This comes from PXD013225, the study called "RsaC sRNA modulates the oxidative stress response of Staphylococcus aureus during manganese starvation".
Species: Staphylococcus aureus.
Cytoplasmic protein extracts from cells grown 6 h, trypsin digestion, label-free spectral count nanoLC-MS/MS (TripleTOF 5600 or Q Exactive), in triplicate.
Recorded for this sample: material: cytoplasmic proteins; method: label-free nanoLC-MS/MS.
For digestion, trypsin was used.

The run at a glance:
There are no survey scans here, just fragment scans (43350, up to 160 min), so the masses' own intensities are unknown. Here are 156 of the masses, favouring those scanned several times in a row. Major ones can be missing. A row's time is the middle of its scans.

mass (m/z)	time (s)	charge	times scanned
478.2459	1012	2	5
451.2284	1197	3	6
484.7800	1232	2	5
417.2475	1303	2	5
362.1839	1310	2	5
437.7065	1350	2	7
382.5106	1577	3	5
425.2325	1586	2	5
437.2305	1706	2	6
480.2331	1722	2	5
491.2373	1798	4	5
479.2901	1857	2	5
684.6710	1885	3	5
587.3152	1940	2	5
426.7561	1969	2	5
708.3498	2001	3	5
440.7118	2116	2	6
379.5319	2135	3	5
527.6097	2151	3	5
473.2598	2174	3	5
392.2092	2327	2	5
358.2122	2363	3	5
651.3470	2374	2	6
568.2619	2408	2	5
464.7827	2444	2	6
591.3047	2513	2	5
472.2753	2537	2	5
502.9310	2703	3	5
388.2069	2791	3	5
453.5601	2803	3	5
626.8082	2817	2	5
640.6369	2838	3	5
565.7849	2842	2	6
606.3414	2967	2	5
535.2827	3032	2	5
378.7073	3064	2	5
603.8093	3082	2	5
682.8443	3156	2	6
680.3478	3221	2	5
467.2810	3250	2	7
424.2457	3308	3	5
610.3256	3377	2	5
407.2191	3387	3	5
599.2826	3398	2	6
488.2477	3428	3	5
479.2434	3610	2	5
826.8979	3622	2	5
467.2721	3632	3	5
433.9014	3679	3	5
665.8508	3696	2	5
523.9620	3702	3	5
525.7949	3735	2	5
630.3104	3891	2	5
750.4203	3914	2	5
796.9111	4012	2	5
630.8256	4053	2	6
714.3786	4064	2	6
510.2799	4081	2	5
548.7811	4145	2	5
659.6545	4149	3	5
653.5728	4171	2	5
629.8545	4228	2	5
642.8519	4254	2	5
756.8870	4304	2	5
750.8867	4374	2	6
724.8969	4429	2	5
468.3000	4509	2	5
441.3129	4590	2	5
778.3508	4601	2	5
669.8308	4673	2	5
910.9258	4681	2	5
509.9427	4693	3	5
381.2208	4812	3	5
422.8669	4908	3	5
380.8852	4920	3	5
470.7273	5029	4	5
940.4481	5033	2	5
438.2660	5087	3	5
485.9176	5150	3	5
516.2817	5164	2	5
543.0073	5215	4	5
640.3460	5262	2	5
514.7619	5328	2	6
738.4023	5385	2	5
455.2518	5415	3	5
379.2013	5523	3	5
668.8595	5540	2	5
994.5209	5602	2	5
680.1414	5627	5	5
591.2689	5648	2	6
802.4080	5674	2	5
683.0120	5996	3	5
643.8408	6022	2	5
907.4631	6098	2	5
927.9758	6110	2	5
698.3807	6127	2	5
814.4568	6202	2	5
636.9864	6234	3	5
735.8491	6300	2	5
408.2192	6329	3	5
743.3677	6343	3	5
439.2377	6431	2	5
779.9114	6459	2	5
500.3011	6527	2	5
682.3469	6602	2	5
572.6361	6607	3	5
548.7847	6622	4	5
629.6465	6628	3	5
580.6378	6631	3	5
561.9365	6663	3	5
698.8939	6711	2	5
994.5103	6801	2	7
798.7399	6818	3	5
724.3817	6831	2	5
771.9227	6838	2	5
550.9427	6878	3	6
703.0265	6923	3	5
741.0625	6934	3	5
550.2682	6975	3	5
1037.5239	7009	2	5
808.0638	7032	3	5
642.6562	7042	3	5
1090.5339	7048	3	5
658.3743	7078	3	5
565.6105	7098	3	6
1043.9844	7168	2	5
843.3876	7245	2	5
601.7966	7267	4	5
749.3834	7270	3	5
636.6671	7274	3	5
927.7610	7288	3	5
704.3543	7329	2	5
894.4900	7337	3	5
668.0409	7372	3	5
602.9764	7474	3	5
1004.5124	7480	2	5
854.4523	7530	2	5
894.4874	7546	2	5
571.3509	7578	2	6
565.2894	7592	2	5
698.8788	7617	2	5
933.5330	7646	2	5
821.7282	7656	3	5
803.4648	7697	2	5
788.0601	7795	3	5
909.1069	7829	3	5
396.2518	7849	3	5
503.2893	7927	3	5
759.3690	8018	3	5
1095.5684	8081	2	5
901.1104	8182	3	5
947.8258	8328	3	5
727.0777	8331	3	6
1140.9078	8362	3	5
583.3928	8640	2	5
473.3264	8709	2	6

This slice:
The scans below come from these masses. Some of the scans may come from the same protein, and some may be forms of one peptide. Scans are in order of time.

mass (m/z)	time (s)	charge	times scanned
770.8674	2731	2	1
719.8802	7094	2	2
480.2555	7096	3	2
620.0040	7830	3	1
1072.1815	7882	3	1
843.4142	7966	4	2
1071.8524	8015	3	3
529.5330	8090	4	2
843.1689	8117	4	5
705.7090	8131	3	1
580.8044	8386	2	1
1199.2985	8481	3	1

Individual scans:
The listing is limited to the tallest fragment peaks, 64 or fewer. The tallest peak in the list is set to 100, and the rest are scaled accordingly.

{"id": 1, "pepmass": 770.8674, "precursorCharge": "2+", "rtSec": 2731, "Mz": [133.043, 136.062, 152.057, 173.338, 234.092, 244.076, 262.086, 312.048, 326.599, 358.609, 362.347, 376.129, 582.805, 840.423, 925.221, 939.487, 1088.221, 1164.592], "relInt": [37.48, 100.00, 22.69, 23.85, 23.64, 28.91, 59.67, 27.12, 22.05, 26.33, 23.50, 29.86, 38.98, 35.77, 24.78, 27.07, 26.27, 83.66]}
Fragment matches: no assignments
Rank 1: no peptide assigned

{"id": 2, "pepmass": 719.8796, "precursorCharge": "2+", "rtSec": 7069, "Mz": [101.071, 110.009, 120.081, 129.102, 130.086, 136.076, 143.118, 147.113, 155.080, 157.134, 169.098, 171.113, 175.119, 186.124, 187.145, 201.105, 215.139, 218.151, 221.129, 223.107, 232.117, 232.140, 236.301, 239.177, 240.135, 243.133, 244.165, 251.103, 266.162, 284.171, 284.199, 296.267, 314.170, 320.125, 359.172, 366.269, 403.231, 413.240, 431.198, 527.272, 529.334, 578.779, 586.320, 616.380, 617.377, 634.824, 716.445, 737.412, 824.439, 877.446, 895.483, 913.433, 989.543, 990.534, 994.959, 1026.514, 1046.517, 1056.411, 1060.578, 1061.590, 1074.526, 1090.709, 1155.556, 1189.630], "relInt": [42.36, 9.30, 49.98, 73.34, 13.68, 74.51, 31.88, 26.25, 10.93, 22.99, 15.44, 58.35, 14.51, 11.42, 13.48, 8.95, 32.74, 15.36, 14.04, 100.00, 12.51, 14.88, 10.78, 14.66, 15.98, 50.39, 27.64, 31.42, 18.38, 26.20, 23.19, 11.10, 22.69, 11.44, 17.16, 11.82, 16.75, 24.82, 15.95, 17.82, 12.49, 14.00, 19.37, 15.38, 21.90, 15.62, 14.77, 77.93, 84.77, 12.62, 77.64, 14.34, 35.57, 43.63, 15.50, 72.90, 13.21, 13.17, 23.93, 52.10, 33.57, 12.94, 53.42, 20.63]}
Fragment matches: 129.10 [y1-18] | 130.09 [y1-17] | 143.12 [a2] | 147.11 [y1] | 171.11 [b2] | 266.16 [y2-18] | 284.17 [y2] | 284.20 [b3] | 314.17 [AIE internal] | 413.24 [b4] | 527.27 [y4] | 634.82 [y11^2] | 737.41 [y6] | 824.44 [y7] | 895.48 [y8] | 1026.51 [y9] | 1155.56 [y10]
Rank 1: VAIEMASPLGWHK (near certain)

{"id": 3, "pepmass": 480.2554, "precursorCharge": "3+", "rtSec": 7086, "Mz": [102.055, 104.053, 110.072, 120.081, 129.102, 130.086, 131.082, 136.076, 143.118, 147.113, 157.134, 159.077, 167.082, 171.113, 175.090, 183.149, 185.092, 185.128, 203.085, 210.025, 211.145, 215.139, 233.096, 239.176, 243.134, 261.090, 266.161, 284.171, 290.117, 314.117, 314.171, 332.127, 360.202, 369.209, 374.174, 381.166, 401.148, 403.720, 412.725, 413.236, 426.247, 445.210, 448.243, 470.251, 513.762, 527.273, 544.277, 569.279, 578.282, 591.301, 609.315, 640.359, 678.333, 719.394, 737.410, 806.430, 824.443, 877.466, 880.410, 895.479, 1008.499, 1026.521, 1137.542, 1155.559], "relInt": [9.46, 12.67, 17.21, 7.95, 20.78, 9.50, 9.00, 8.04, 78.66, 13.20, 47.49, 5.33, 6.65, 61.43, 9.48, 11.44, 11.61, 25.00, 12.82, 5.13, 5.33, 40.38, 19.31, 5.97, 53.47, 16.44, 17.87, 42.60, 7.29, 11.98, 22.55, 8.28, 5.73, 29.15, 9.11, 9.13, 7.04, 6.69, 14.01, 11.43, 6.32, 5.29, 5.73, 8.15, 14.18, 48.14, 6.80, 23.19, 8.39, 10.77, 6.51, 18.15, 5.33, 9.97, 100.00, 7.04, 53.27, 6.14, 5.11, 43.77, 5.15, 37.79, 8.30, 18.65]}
The same neutral mass as scan 2, in a different charge state and at about the same time. Recurring here: that scan's y1, y2, y4, y6, y7, y8, y9 and y10.
Fragment matches: 102.06 [imm E] | 104.05 [imm M] | 110.07 [imm H] | 129.10 [y1-18] | 130.09 [y1-17] | 131.08 [AS-28 internal] | 143.12 [a2] | 147.11 [y1] | 157.13 [AI-28 internal] | 159.08 [AS internal] | 167.08 [SP-18 internal] | 171.11 [b2] | 175.09 [MA-28 internal] | 183.15 [PL-28 internal] | 185.09 [SP internal] | 185.13 [AI internal] | 203.09 [MA internal] | 211.15 [PL internal] | 215.14 [IE-28 internal] | 233.10 [EM-28 internal] | 243.13 [IE internal] | 261.09 [EM internal] | 266.16 [y2-18] | 284.17 [y2] | 290.12 [MAS internal] | 314.12 [EMA-18 internal] | 314.17 [AIE internal] | 332.13 [EMA internal] | 369.21 [y6^2] | 374.17 [IEM internal] | 381.17 [GWH internal] | 403.72 [y7-18^2] | 412.73 [y7^2] | 413.24 [b4] | 445.21 [AIEM internal] | 448.24 [y8^2] | 470.25 [y3] | 513.76 [y9^2] | 527.27 [y4] | 544.28 [b5] | 569.28 [y10-18^2] | 578.28 [y10^2] | 591.30 [PLGWH internal] | 640.36 [y5] | 737.41 [y6] | 806.43 [y7-18] | 824.44 [y7] | 877.47 [y8-18] | 895.48 [y8] | 1026.52 [y9] | 1137.54 [y10-18] | 1155.56 [y10]
Rank 1: VAIEMASPLGWHK (near certain)

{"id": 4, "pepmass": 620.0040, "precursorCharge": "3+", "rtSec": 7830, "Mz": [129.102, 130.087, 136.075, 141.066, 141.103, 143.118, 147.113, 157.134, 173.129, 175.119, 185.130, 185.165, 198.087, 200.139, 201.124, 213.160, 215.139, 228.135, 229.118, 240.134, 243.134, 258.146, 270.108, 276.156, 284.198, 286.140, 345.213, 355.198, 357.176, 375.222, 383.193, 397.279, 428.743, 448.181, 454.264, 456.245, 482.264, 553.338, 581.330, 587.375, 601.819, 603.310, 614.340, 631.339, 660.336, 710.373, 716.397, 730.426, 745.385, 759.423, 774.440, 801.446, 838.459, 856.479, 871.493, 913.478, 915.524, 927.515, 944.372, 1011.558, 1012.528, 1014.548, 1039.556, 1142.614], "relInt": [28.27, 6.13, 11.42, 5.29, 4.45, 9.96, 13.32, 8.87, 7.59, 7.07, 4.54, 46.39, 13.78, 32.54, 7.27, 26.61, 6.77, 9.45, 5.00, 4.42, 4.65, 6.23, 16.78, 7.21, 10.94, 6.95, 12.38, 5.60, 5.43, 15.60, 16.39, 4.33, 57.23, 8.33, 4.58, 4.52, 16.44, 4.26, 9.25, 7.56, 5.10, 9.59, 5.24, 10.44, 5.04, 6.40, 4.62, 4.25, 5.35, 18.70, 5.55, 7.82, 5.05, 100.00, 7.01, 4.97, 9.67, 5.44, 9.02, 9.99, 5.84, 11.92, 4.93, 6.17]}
Fragment matches: 129.10 [y1-18] | 130.09 [y1-17] | 147.11 [y1] | 157.13 [IA-28 internal] | 185.13 [IA internal] | 185.17 [a2] | 201.12 [ID-28 internal] | 213.16 [b2] | 229.12 [ID internal] | 258.15 [y2-18] | 270.11 [PGD internal] | 276.16 [y2] | 284.20 [b3] | 286.14 [IDG internal] | 357.18 [AIDG internal] | 375.22 [y3] | 383.19 [PGDL internal] | 397.28 [b4] | 428.74 [y8^2] | 482.26 [PGDLV internal] | 581.33 [PGDLVV internal] | 587.38 [y5] | 716.40 [b7] | 759.42 [y7] | 838.46 [y8-18] | 856.48 [y8] | 913.48 [b10-18] | 927.52 [y9] | 1014.55 [y10] | 1142.61 [y12]
Rank 1: VIAIDGFGASAPGDLVVEK (near certain)

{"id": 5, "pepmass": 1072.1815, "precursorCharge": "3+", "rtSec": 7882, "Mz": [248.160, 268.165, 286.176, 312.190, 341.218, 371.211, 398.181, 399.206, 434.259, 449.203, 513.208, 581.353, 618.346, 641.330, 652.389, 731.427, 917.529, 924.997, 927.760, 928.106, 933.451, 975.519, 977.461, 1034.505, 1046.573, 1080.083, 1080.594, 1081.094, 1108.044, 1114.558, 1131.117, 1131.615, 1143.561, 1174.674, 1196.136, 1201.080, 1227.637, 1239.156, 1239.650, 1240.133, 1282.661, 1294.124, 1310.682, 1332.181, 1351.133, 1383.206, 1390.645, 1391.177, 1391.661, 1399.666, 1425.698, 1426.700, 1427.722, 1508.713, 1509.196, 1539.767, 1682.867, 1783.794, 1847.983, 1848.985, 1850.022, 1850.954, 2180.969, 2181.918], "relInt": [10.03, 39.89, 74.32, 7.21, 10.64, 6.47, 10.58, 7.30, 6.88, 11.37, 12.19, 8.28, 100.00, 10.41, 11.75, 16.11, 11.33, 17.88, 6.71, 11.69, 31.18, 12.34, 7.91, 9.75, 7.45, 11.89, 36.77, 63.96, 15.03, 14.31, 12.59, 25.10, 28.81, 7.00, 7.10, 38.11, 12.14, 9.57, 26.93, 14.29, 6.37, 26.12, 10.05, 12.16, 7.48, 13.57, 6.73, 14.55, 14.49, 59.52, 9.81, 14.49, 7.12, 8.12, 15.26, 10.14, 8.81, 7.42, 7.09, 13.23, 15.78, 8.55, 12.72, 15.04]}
Fragment matches: 248.16 [y2] | 268.17 [b3-18] | 286.18 [b3] | 398.18 [PNW internal] | 399.21 [b4-18] | 434.26 [y4] | 513.21 [PNWN(+0.98) internal] | 618.35 [y6] | 731.43 [y7] | 917.53 [y9] | 1034.51 [y18^2] | 1046.57 [y10] | 1108.04 [y19^2] | 1143.56 [y20^2] | 1174.67 [y11] | 1201.08 [y21^2] | 1294.12 [y22^2] | 1351.13 [y23^2] | 1390.65 [y24-18^2] | 1399.67 [y24^2] | 1508.71 [y26^2] | 1682.87 [y15]
Rank 1: VVSMPNWN(+0.98)AFEQQSEEYKESVIPSSVTK (near certain)

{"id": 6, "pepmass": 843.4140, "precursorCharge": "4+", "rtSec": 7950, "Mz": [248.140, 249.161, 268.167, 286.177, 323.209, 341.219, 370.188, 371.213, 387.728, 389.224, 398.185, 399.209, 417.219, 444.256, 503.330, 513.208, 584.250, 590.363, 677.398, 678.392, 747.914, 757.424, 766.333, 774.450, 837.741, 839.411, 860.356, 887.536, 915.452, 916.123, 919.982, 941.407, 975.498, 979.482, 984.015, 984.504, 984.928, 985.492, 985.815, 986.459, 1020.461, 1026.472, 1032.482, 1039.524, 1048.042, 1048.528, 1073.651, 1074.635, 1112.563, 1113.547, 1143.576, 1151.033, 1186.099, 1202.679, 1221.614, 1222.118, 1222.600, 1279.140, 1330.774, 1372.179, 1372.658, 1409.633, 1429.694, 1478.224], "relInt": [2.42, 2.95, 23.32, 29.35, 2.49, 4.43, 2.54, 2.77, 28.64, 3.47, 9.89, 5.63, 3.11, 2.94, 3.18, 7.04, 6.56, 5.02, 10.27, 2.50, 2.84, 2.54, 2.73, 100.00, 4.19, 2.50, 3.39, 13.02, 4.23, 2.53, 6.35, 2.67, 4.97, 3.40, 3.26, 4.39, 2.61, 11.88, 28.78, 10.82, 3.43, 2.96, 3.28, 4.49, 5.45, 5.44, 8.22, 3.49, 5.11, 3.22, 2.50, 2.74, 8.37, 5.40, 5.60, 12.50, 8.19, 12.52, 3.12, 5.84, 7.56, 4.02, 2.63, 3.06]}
Compared with scan 5, the neutral mass is about 156.10 Da heavier. The peaks in common include that scan's b3. Shifted by that mass: that scan's y4 to 590.36 (y5 here), y6 to 774.45 (y7 here), y7 to 887.54 (y8 here), y10 to 1202.68 (y11 here), y11 to 1330.77 (y12 here).
Fragment matches: 268.17 [b3-18] | 286.18 [b3] | 387.73 [y7^2] | 389.22 [a4] | 398.19 [PNW internal] | 399.21 [b4-18] | 417.22 [b4] | 503.33 [y4] | 513.21 [PNWN(+0.98) internal] | 584.25 [PNWN(+0.98)A internal] | 590.36 [y5] | 677.40 [y6] | 757.42 [y7-17] | 774.45 [y7] | 887.54 [y8] | 919.98 [y16^2] | 975.50 [y17-17^2] | 984.02 [y17^2] | 985.49 [y25^3] | 1039.52 [y18-17^2] | 1048.04 [y18^2] | 1112.56 [y19^2] | 1186.10 [y20^2] | 1202.68 [y11] | 1221.61 [y21^2] | 1222.12 [y21^2 13C] | 1279.14 [y22^2] | 1330.77 [y12] | 1372.18 [y23^2]
Rank 1: VVSMPNWN(+0.98)AFEQQSEEYKESVIPSSVTKR (very likely); else VVSMPN(+0.98)WNAFEQQSEEYKESVIPSSVTKR (long shot)
Localization is not certain.

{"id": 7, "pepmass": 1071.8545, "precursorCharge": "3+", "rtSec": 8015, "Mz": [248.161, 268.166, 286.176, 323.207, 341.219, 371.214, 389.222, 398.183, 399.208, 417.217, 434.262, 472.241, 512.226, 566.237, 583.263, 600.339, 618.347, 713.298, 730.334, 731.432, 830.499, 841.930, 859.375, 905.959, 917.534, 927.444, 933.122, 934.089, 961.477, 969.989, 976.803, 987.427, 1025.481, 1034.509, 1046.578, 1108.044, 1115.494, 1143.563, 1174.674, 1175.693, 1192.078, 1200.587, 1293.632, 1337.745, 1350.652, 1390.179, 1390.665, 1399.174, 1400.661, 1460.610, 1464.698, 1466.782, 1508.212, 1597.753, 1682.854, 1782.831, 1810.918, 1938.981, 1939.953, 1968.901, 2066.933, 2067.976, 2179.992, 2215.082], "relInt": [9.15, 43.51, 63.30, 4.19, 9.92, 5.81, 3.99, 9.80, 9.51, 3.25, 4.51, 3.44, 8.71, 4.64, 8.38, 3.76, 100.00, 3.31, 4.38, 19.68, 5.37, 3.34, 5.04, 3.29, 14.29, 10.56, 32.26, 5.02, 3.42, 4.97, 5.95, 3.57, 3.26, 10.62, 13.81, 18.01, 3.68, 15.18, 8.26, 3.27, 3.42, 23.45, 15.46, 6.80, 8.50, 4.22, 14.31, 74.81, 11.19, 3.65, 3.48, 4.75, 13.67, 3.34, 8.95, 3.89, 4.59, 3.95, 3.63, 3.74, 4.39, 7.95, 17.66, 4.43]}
Relative to scan 5, this peptide measures about 0.98 Da lighter. Recurring here: that scan's y7, y9, y10, y11, y15, y18^2, y19^2 and y20^2. Moved by the same mass, divided by the ion's charge: that scan's y21^2 to 1200.59, y22^2 to 1293.63, y23^2 to 1350.65, y24^2 to 1399.17, y26^2 to 1508.21.
Fragment matches: 248.16 [y2] | 268.17 [b3-18] | 286.18 [b3] | 389.22 [a4] | 398.18 [PNW internal] | 399.21 [b4-18] | 417.22 [b4] | 434.26 [y4] | 472.24 [PSSVT internal] | 512.23 [PNWN internal] | 583.26 [PNWNA internal] | 600.34 [y6-18] | 618.35 [y6] | 730.33 [PNWNAF internal] | 731.43 [y7] | 830.50 [y8] | 841.93 [y15^2] | 905.96 [y16^2] | 917.53 [y9] | 961.48 [y17-17^2] | 969.99 [y17^2] | 976.80 [y25^3] | 1034.51 [y18^2] | 1046.58 [y10] | 1108.04 [y19^2] | 1143.56 [y20^2] | 1174.67 [y11] | 1192.08 [y21-17^2] | 1200.59 [y21^2] | 1293.63 [y22^2] | 1337.75 [y12] | 1350.65 [y23^2] | 1390.18 [y24-18^2] | 1390.67 [b24^2] | 1399.17 [y24^2] | 1464.70 [y25^2] | 1466.78 [y13] | 1508.21 [y26^2] | 1682.85 [y15] | 1810.92 [y16] | 1938.98 [y17] | 2215.08 [y19]
Rank 1: VVSMPNWNAFEQQSEEYKESVIPSSVTK (near certain)

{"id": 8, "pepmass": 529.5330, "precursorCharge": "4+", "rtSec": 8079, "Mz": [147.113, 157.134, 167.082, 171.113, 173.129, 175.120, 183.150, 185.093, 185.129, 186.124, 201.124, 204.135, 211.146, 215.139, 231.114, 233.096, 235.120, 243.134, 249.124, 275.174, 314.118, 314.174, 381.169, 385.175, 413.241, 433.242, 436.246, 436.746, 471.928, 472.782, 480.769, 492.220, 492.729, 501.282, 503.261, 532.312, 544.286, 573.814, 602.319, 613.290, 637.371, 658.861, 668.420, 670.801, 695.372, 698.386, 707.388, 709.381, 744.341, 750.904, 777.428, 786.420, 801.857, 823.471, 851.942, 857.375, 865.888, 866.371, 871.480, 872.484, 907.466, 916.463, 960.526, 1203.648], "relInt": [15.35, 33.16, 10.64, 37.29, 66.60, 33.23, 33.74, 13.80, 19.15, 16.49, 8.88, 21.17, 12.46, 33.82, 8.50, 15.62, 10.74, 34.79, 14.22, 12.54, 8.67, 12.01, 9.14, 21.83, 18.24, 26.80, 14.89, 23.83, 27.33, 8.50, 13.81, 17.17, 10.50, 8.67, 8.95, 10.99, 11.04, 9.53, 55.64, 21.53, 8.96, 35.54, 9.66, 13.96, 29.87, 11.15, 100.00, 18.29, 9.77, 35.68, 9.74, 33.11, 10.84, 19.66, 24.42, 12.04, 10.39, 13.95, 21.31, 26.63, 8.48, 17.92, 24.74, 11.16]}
Against scan 2, this peptide measures about 676.36 Da heavier. Shared peaks include that scan's b2, b4 and y1. Shifted by that mass: scan 2's y2 to 960.53 (y9 here).
Fragment matches: 147.11 [y1] | 157.13 [AI-28 internal] | 167.08 [SP-18 internal] | 171.11 [b2] | 183.15 [PL-28 internal] | 185.09 [SP internal] | 185.13 [AI internal] | 186.12 [y2-18] | 204.14 [y2] | 211.15 [PL internal] | 215.14 [IE-28 internal] | 243.13 [IE internal] | 275.17 [y3] | 314.17 [AIE internal] | 381.17 [GWH internal] | 413.24 [b4] | 433.24 [y5] | 471.93 [y13^3] | 480.77 [y9^2] | 532.31 [y6] | 544.29 [b5] | 573.81 [y10^2] | 602.32 [y11^2] | 658.86 [y12^2] | 695.37 [y7] | 698.39 [y13-18^2] | 707.39 [y13^2] | 750.90 [y14^2] | 786.42 [y15^2] | 823.47 [y8] | 851.94 [y16^2] | 907.47 [y17-18^2] | 916.46 [y17^2] | 960.53 [y9]
Rank 1: VAIEMASPLGWHKYVGTAGK (near certain)

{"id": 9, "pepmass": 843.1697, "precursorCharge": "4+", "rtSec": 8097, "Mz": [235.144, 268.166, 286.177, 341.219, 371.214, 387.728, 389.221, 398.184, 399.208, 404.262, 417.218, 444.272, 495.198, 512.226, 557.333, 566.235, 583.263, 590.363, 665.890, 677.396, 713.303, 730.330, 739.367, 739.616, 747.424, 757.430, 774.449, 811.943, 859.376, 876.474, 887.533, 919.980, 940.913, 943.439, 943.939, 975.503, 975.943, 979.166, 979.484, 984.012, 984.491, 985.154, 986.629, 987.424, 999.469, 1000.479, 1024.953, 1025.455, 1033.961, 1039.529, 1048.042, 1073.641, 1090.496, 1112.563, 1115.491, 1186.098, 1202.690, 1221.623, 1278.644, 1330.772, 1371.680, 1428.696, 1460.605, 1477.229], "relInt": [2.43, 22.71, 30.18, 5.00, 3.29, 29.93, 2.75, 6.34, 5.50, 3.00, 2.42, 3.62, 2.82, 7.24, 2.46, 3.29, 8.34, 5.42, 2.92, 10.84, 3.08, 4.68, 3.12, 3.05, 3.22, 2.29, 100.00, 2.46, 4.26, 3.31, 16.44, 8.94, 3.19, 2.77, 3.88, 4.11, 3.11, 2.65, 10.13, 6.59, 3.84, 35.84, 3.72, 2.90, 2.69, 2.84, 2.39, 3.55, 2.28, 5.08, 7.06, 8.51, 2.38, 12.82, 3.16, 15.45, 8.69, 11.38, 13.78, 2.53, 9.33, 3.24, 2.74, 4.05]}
Relative to scan 6, the neutral mass is about 0.98 Da lighter. The peaks in common include scan 6's y11, y12, y16^2, y17^2, y18^2, y19^2, y20^2 and y21^2. Shifted by that mass, divided by the ion's charge: scan 6's y22^2 to 1278.64, y23^2 to 1371.68, y25^3 to 985.15.
Fragment matches: 268.17 [b3-18] | 286.18 [b3] | 387.73 [y7^2] | 389.22 [a4] | 398.18 [PNW internal] | 399.21 [b4-18] | 404.26 [y3] | 417.22 [b4] | 444.27 [y8^2] | 512.23 [PNWN internal] | 583.26 [PNWNA internal] | 590.36 [y5] | 665.89 [y12^2] | 677.40 [y6] | 730.33 [PNWNAF internal] | 747.42 [y13^2] | 757.43 [y7-17] | 774.45 [y7] | 811.94 [y14^2] | 876.47 [y15^2] | 887.53 [y8] | 919.98 [y16^2] | 975.50 [y17-17^2] | 984.01 [y17^2] | 985.15 [y25^3] | 999.47 [b9] | 1000.48 [b9 13C] | 1039.53 [y18-17^2] | 1048.04 [y18^2] | 1073.64 [y10] | 1112.56 [y19^2] | 1186.10 [y20^2] | 1202.69 [y11] | 1221.62 [y21^2] | 1278.64 [y22^2] | 1330.77 [y12] | 1371.68 [y23^2] | 1428.70 [y24^2] | 1477.23 [y25^2]
Rank 1: VVSMPNWNAFEQQSEEYKESVIPSSVTKR (near certain)

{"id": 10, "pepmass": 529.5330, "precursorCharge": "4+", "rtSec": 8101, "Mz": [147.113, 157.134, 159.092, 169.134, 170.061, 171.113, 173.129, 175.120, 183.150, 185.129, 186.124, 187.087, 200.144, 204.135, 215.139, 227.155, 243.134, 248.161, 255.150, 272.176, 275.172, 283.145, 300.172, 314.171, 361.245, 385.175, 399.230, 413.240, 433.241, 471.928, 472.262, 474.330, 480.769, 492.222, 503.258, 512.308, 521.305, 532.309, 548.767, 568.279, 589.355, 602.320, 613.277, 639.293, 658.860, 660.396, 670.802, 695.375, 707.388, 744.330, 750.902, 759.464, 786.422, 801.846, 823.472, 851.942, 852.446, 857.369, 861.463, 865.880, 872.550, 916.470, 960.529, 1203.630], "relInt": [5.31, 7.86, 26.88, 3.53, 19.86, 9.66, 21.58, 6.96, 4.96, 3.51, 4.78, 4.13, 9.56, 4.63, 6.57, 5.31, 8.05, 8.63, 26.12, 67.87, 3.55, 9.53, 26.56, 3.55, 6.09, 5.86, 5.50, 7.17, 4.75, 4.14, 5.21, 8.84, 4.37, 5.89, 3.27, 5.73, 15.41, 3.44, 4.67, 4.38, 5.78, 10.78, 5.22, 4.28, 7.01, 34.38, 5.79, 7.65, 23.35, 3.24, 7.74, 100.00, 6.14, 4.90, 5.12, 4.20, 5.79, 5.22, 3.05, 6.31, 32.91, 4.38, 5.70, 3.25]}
Same precursor as scan 8 and at about the same time. The peaks in common include scan 8's y11^2, y12^2, y13^2, y13^3, y14^2, y15^2, y16^2 and y17^2.
Fragment matches: 147.11 [y1] | 159.09 [imm W] | 171.11 [b2] | 186.12 [y2-18] | 204.14 [y2] | 275.17 [y3] | 314.17 [AIE internal] | 413.24 [b4] | 433.24 [y5] | 471.93 [y13^3] | 472.26 [y13^3 13C] | 480.77 [y9^2] | 532.31 [y6] | 602.32 [y11^2] | 658.86 [y12^2] | 695.38 [y7] | 707.39 [y13^2] | 750.90 [y14^2] | 786.42 [y15^2] | 823.47 [y8] | 851.94 [y16^2] | 852.45 [y16^2 13C] | 916.47 [y17^2] | 960.53 [y9] | 1203.63 [y11]
Rank 1: VAIEMASPLGWHKYVGTAGK (near certain)

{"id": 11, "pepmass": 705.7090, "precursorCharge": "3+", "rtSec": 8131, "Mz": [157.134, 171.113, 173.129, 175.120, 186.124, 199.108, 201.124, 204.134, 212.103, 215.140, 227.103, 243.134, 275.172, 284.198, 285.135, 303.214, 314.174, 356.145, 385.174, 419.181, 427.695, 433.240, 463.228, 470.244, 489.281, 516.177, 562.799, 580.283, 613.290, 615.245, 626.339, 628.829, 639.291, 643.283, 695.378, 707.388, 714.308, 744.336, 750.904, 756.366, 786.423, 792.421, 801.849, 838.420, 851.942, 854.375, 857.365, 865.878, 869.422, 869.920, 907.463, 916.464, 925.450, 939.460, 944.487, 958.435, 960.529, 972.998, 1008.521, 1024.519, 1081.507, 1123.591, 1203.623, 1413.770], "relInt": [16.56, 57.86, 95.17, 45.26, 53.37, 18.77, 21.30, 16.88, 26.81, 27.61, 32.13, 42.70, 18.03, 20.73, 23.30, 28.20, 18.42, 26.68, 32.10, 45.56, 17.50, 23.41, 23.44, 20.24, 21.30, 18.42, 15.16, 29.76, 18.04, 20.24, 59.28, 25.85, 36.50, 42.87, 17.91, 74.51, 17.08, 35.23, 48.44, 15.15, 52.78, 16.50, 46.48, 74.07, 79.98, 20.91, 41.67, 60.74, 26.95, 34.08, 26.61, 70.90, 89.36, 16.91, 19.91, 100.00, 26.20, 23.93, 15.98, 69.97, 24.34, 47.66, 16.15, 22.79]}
Same neutral mass as scan 8, at another charge. The peaks in common include scan 8's y5, y7, y9, y13^2, y14^2, y15^2, y16^2 and y17^2.
Fragment matches: 171.11 [b2] | 186.12 [y2-18] | 204.13 [y2] | 275.17 [y3] | 284.20 [b3] | 314.17 [AIE internal] | 433.24 [y5] | 695.38 [y7] | 707.39 [y13^2] | 750.90 [y14^2] | 786.42 [y15^2] | 851.94 [y16^2] | 907.46 [y17-18^2] | 916.46 [y17^2] | 960.53 [y9] | 973.00 [y18^2] | 1008.52 [y19^2] | 1203.62 [y11] | 1413.77 [y13]
Rank 1: VAIEMASPLGWHKYVGTAGK (near certain)
Likely co-fragmented peptide: HFKDDPNINPEEC(+57.02)VVVSPDHGGVTR [z=4] - 175.12 [y1] | 285.14 [b2] | 489.28 [y5] | 626.34 [y6] | 643.28 [b5] | 838.42 [y8] | 925.45 [y9] | 1024.52 [y10] | 1081.51 [b9] | 1123.59 [y11]

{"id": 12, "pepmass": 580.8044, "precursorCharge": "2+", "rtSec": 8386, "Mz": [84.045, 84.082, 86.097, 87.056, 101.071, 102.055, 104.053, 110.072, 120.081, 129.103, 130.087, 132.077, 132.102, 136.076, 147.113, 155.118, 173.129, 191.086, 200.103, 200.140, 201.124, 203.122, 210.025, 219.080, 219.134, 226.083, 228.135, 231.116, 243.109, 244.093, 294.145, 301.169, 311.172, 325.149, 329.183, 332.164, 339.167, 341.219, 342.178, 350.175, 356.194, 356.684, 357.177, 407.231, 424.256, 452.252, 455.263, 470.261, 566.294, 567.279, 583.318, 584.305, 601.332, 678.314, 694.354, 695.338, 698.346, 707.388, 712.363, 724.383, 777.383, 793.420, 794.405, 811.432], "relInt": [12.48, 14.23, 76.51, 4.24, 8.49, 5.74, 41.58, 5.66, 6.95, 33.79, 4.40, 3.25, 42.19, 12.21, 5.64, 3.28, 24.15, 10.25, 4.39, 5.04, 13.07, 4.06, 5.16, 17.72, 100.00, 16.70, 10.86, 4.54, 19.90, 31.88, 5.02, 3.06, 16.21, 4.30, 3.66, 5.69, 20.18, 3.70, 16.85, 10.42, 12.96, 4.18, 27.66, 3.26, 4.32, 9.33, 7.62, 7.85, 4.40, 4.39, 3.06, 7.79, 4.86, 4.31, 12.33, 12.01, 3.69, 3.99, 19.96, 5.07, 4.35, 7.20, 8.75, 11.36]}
Fragment matches: 84.05 [imm E-18] | 86.10 [imm L/I] | 87.06 [imm N] | 101.07 [imm Q] | 102.06 [a1] | 104.05 [imm M] | 132.10 [y1] | 191.09 [MS-28 internal] | 200.14 [NI-28 internal] | 201.12 [y2-18] | 203.12 [VM-28 internal] | 219.08 [MS internal] | 219.13 [y2] | 226.08 [b2-18] | 228.14 [NI internal] | 231.12 [VM internal] | 243.11 [NQ internal] | 244.09 [b2] | 329.18 [a3] | 332.16 [y3-18] | 339.17 [b3-18] | 341.22 [NIL internal] | 342.18 [NQV internal] | 350.18 [y3] | 356.19 [LNQ internal] | 357.18 [b3] | 452.25 [b4-18] | 455.26 [NILN internal] | 470.26 [b4] | 566.29 [b5-18] | 567.28 [b5-17] | 584.31 [b5] | 694.35 [b6-18] | 695.34 [b6-17] | 712.36 [b6] | 793.42 [b7-18] | 794.41 [b7-17] | 811.43 [b7]
Rank 1: ENILNQVMSL (near certain)

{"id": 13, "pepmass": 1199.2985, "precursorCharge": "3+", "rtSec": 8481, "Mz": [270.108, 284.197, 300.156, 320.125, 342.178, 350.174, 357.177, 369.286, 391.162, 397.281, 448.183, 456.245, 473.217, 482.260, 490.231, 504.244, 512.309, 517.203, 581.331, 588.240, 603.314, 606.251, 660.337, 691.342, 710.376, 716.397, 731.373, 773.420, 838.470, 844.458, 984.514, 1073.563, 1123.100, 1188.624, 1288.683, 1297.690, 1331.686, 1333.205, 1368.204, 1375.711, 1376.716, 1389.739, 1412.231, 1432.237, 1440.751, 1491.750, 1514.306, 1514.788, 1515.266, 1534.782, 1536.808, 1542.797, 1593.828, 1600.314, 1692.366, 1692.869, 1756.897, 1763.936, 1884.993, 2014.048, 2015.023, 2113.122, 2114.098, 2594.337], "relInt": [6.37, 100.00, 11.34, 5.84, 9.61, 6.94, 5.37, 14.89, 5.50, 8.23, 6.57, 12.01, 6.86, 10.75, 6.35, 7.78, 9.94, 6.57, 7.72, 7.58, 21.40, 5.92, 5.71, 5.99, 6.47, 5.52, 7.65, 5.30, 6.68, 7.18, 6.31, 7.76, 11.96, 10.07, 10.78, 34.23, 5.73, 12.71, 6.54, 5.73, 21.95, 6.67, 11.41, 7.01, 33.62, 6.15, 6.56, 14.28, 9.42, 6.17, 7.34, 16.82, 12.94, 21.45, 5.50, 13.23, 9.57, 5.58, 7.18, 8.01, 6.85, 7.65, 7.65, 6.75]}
Relative to scan 4, the neutral mass is about 1737.88 Da heavier. Shared peaks include that scan's b3, b4 and b7. Shifted by that mass, divided by the ion's charge: scan 4's y1 to 1884.99 (y16 here), y2 to 2014.05 (y17 here), y3 to 2113.12 (y18 here), y8 to 2594.34 (y23 here), y8^2 to 1297.69 (y23^2 here).
Fragment matches: 270.11 [PGD internal] | 284.20 [b3] | 300.16 [AID internal] | 320.13 [DGF internal] | 342.18 [NQV internal] | 350.17 [y3] | 357.18 [ENI internal] | 369.29 [a4] | 397.28 [b4] | 473.22 [NQVM internal] | 482.26 [PGDLV internal] | 512.31 [b5] | 581.33 [PGDLVV internal] | 691.34 [y6] | 716.40 [b7] | 773.42 [b8] | 844.46 [b9] | 984.51 [b11-18] | 1288.68 [y11] | 1297.69 [y23^2] | 1331.69 [b26-17^2] | 1333.21 [y24^2] | 1368.20 [y25-17^2] | 1376.72 [y25^2] | 1389.74 [y12] | 1412.23 [y26^2] | 1432.24 [y27-17^2] | 1440.75 [y27^2] | 1514.31 [y28^2] | 1536.81 [y13] | 1542.80 [y29^2] | 1593.83 [y14] | 1600.31 [y30^2] | 1692.37 [y32^2] | 1692.87 [y32^2 13C] | 1756.90 [y15] | 1884.99 [y16] | 2014.05 [y17] | 2113.12 [y18] | 2594.34 [y23]
Rank 1: VIAIDGFGASAPGDLVVEKYGFTKENILNQVMSL (near certain)

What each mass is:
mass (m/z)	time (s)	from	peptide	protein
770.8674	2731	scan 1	unknown	-
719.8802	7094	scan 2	VAIEMASPLGWHK	tkt
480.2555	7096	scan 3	VAIEMASPLGWHK	tkt
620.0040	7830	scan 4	VIAIDGFGASAPGDLVVEK	tkt
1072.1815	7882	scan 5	VVSMPNWN(+0.98)AFEQQSEEYKESVIPSSVTK	tkt
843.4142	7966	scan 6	VVSMPNWN(+0.98)AFEQQSEEYKESVIPSSVTKR (site uncertain)	tkt
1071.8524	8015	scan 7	VVSMPNWNAFEQQSEEYKESVIPSSVTK	tkt
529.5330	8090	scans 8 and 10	VAIEMASPLGWHKYVGTAGK	tkt
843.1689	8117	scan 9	VVSMPNWNAFEQQSEEYKESVIPSSVTKR	tkt
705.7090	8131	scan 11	VAIEMASPLGWHKYVGTAGK	tkt
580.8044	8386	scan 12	ENILNQVMSL	tkt
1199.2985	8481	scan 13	VIAIDGFGASAPGDLVVEKYGFTKENILNQVMSL	tkt

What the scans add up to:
- Scans 2, 3, 4, 5, 6, 7, 8, 9, 10, 11, 12 and 13: 7 peptides of Transketolase (tkt, P66962). These scans cover residues 580-662 of its 662 residues.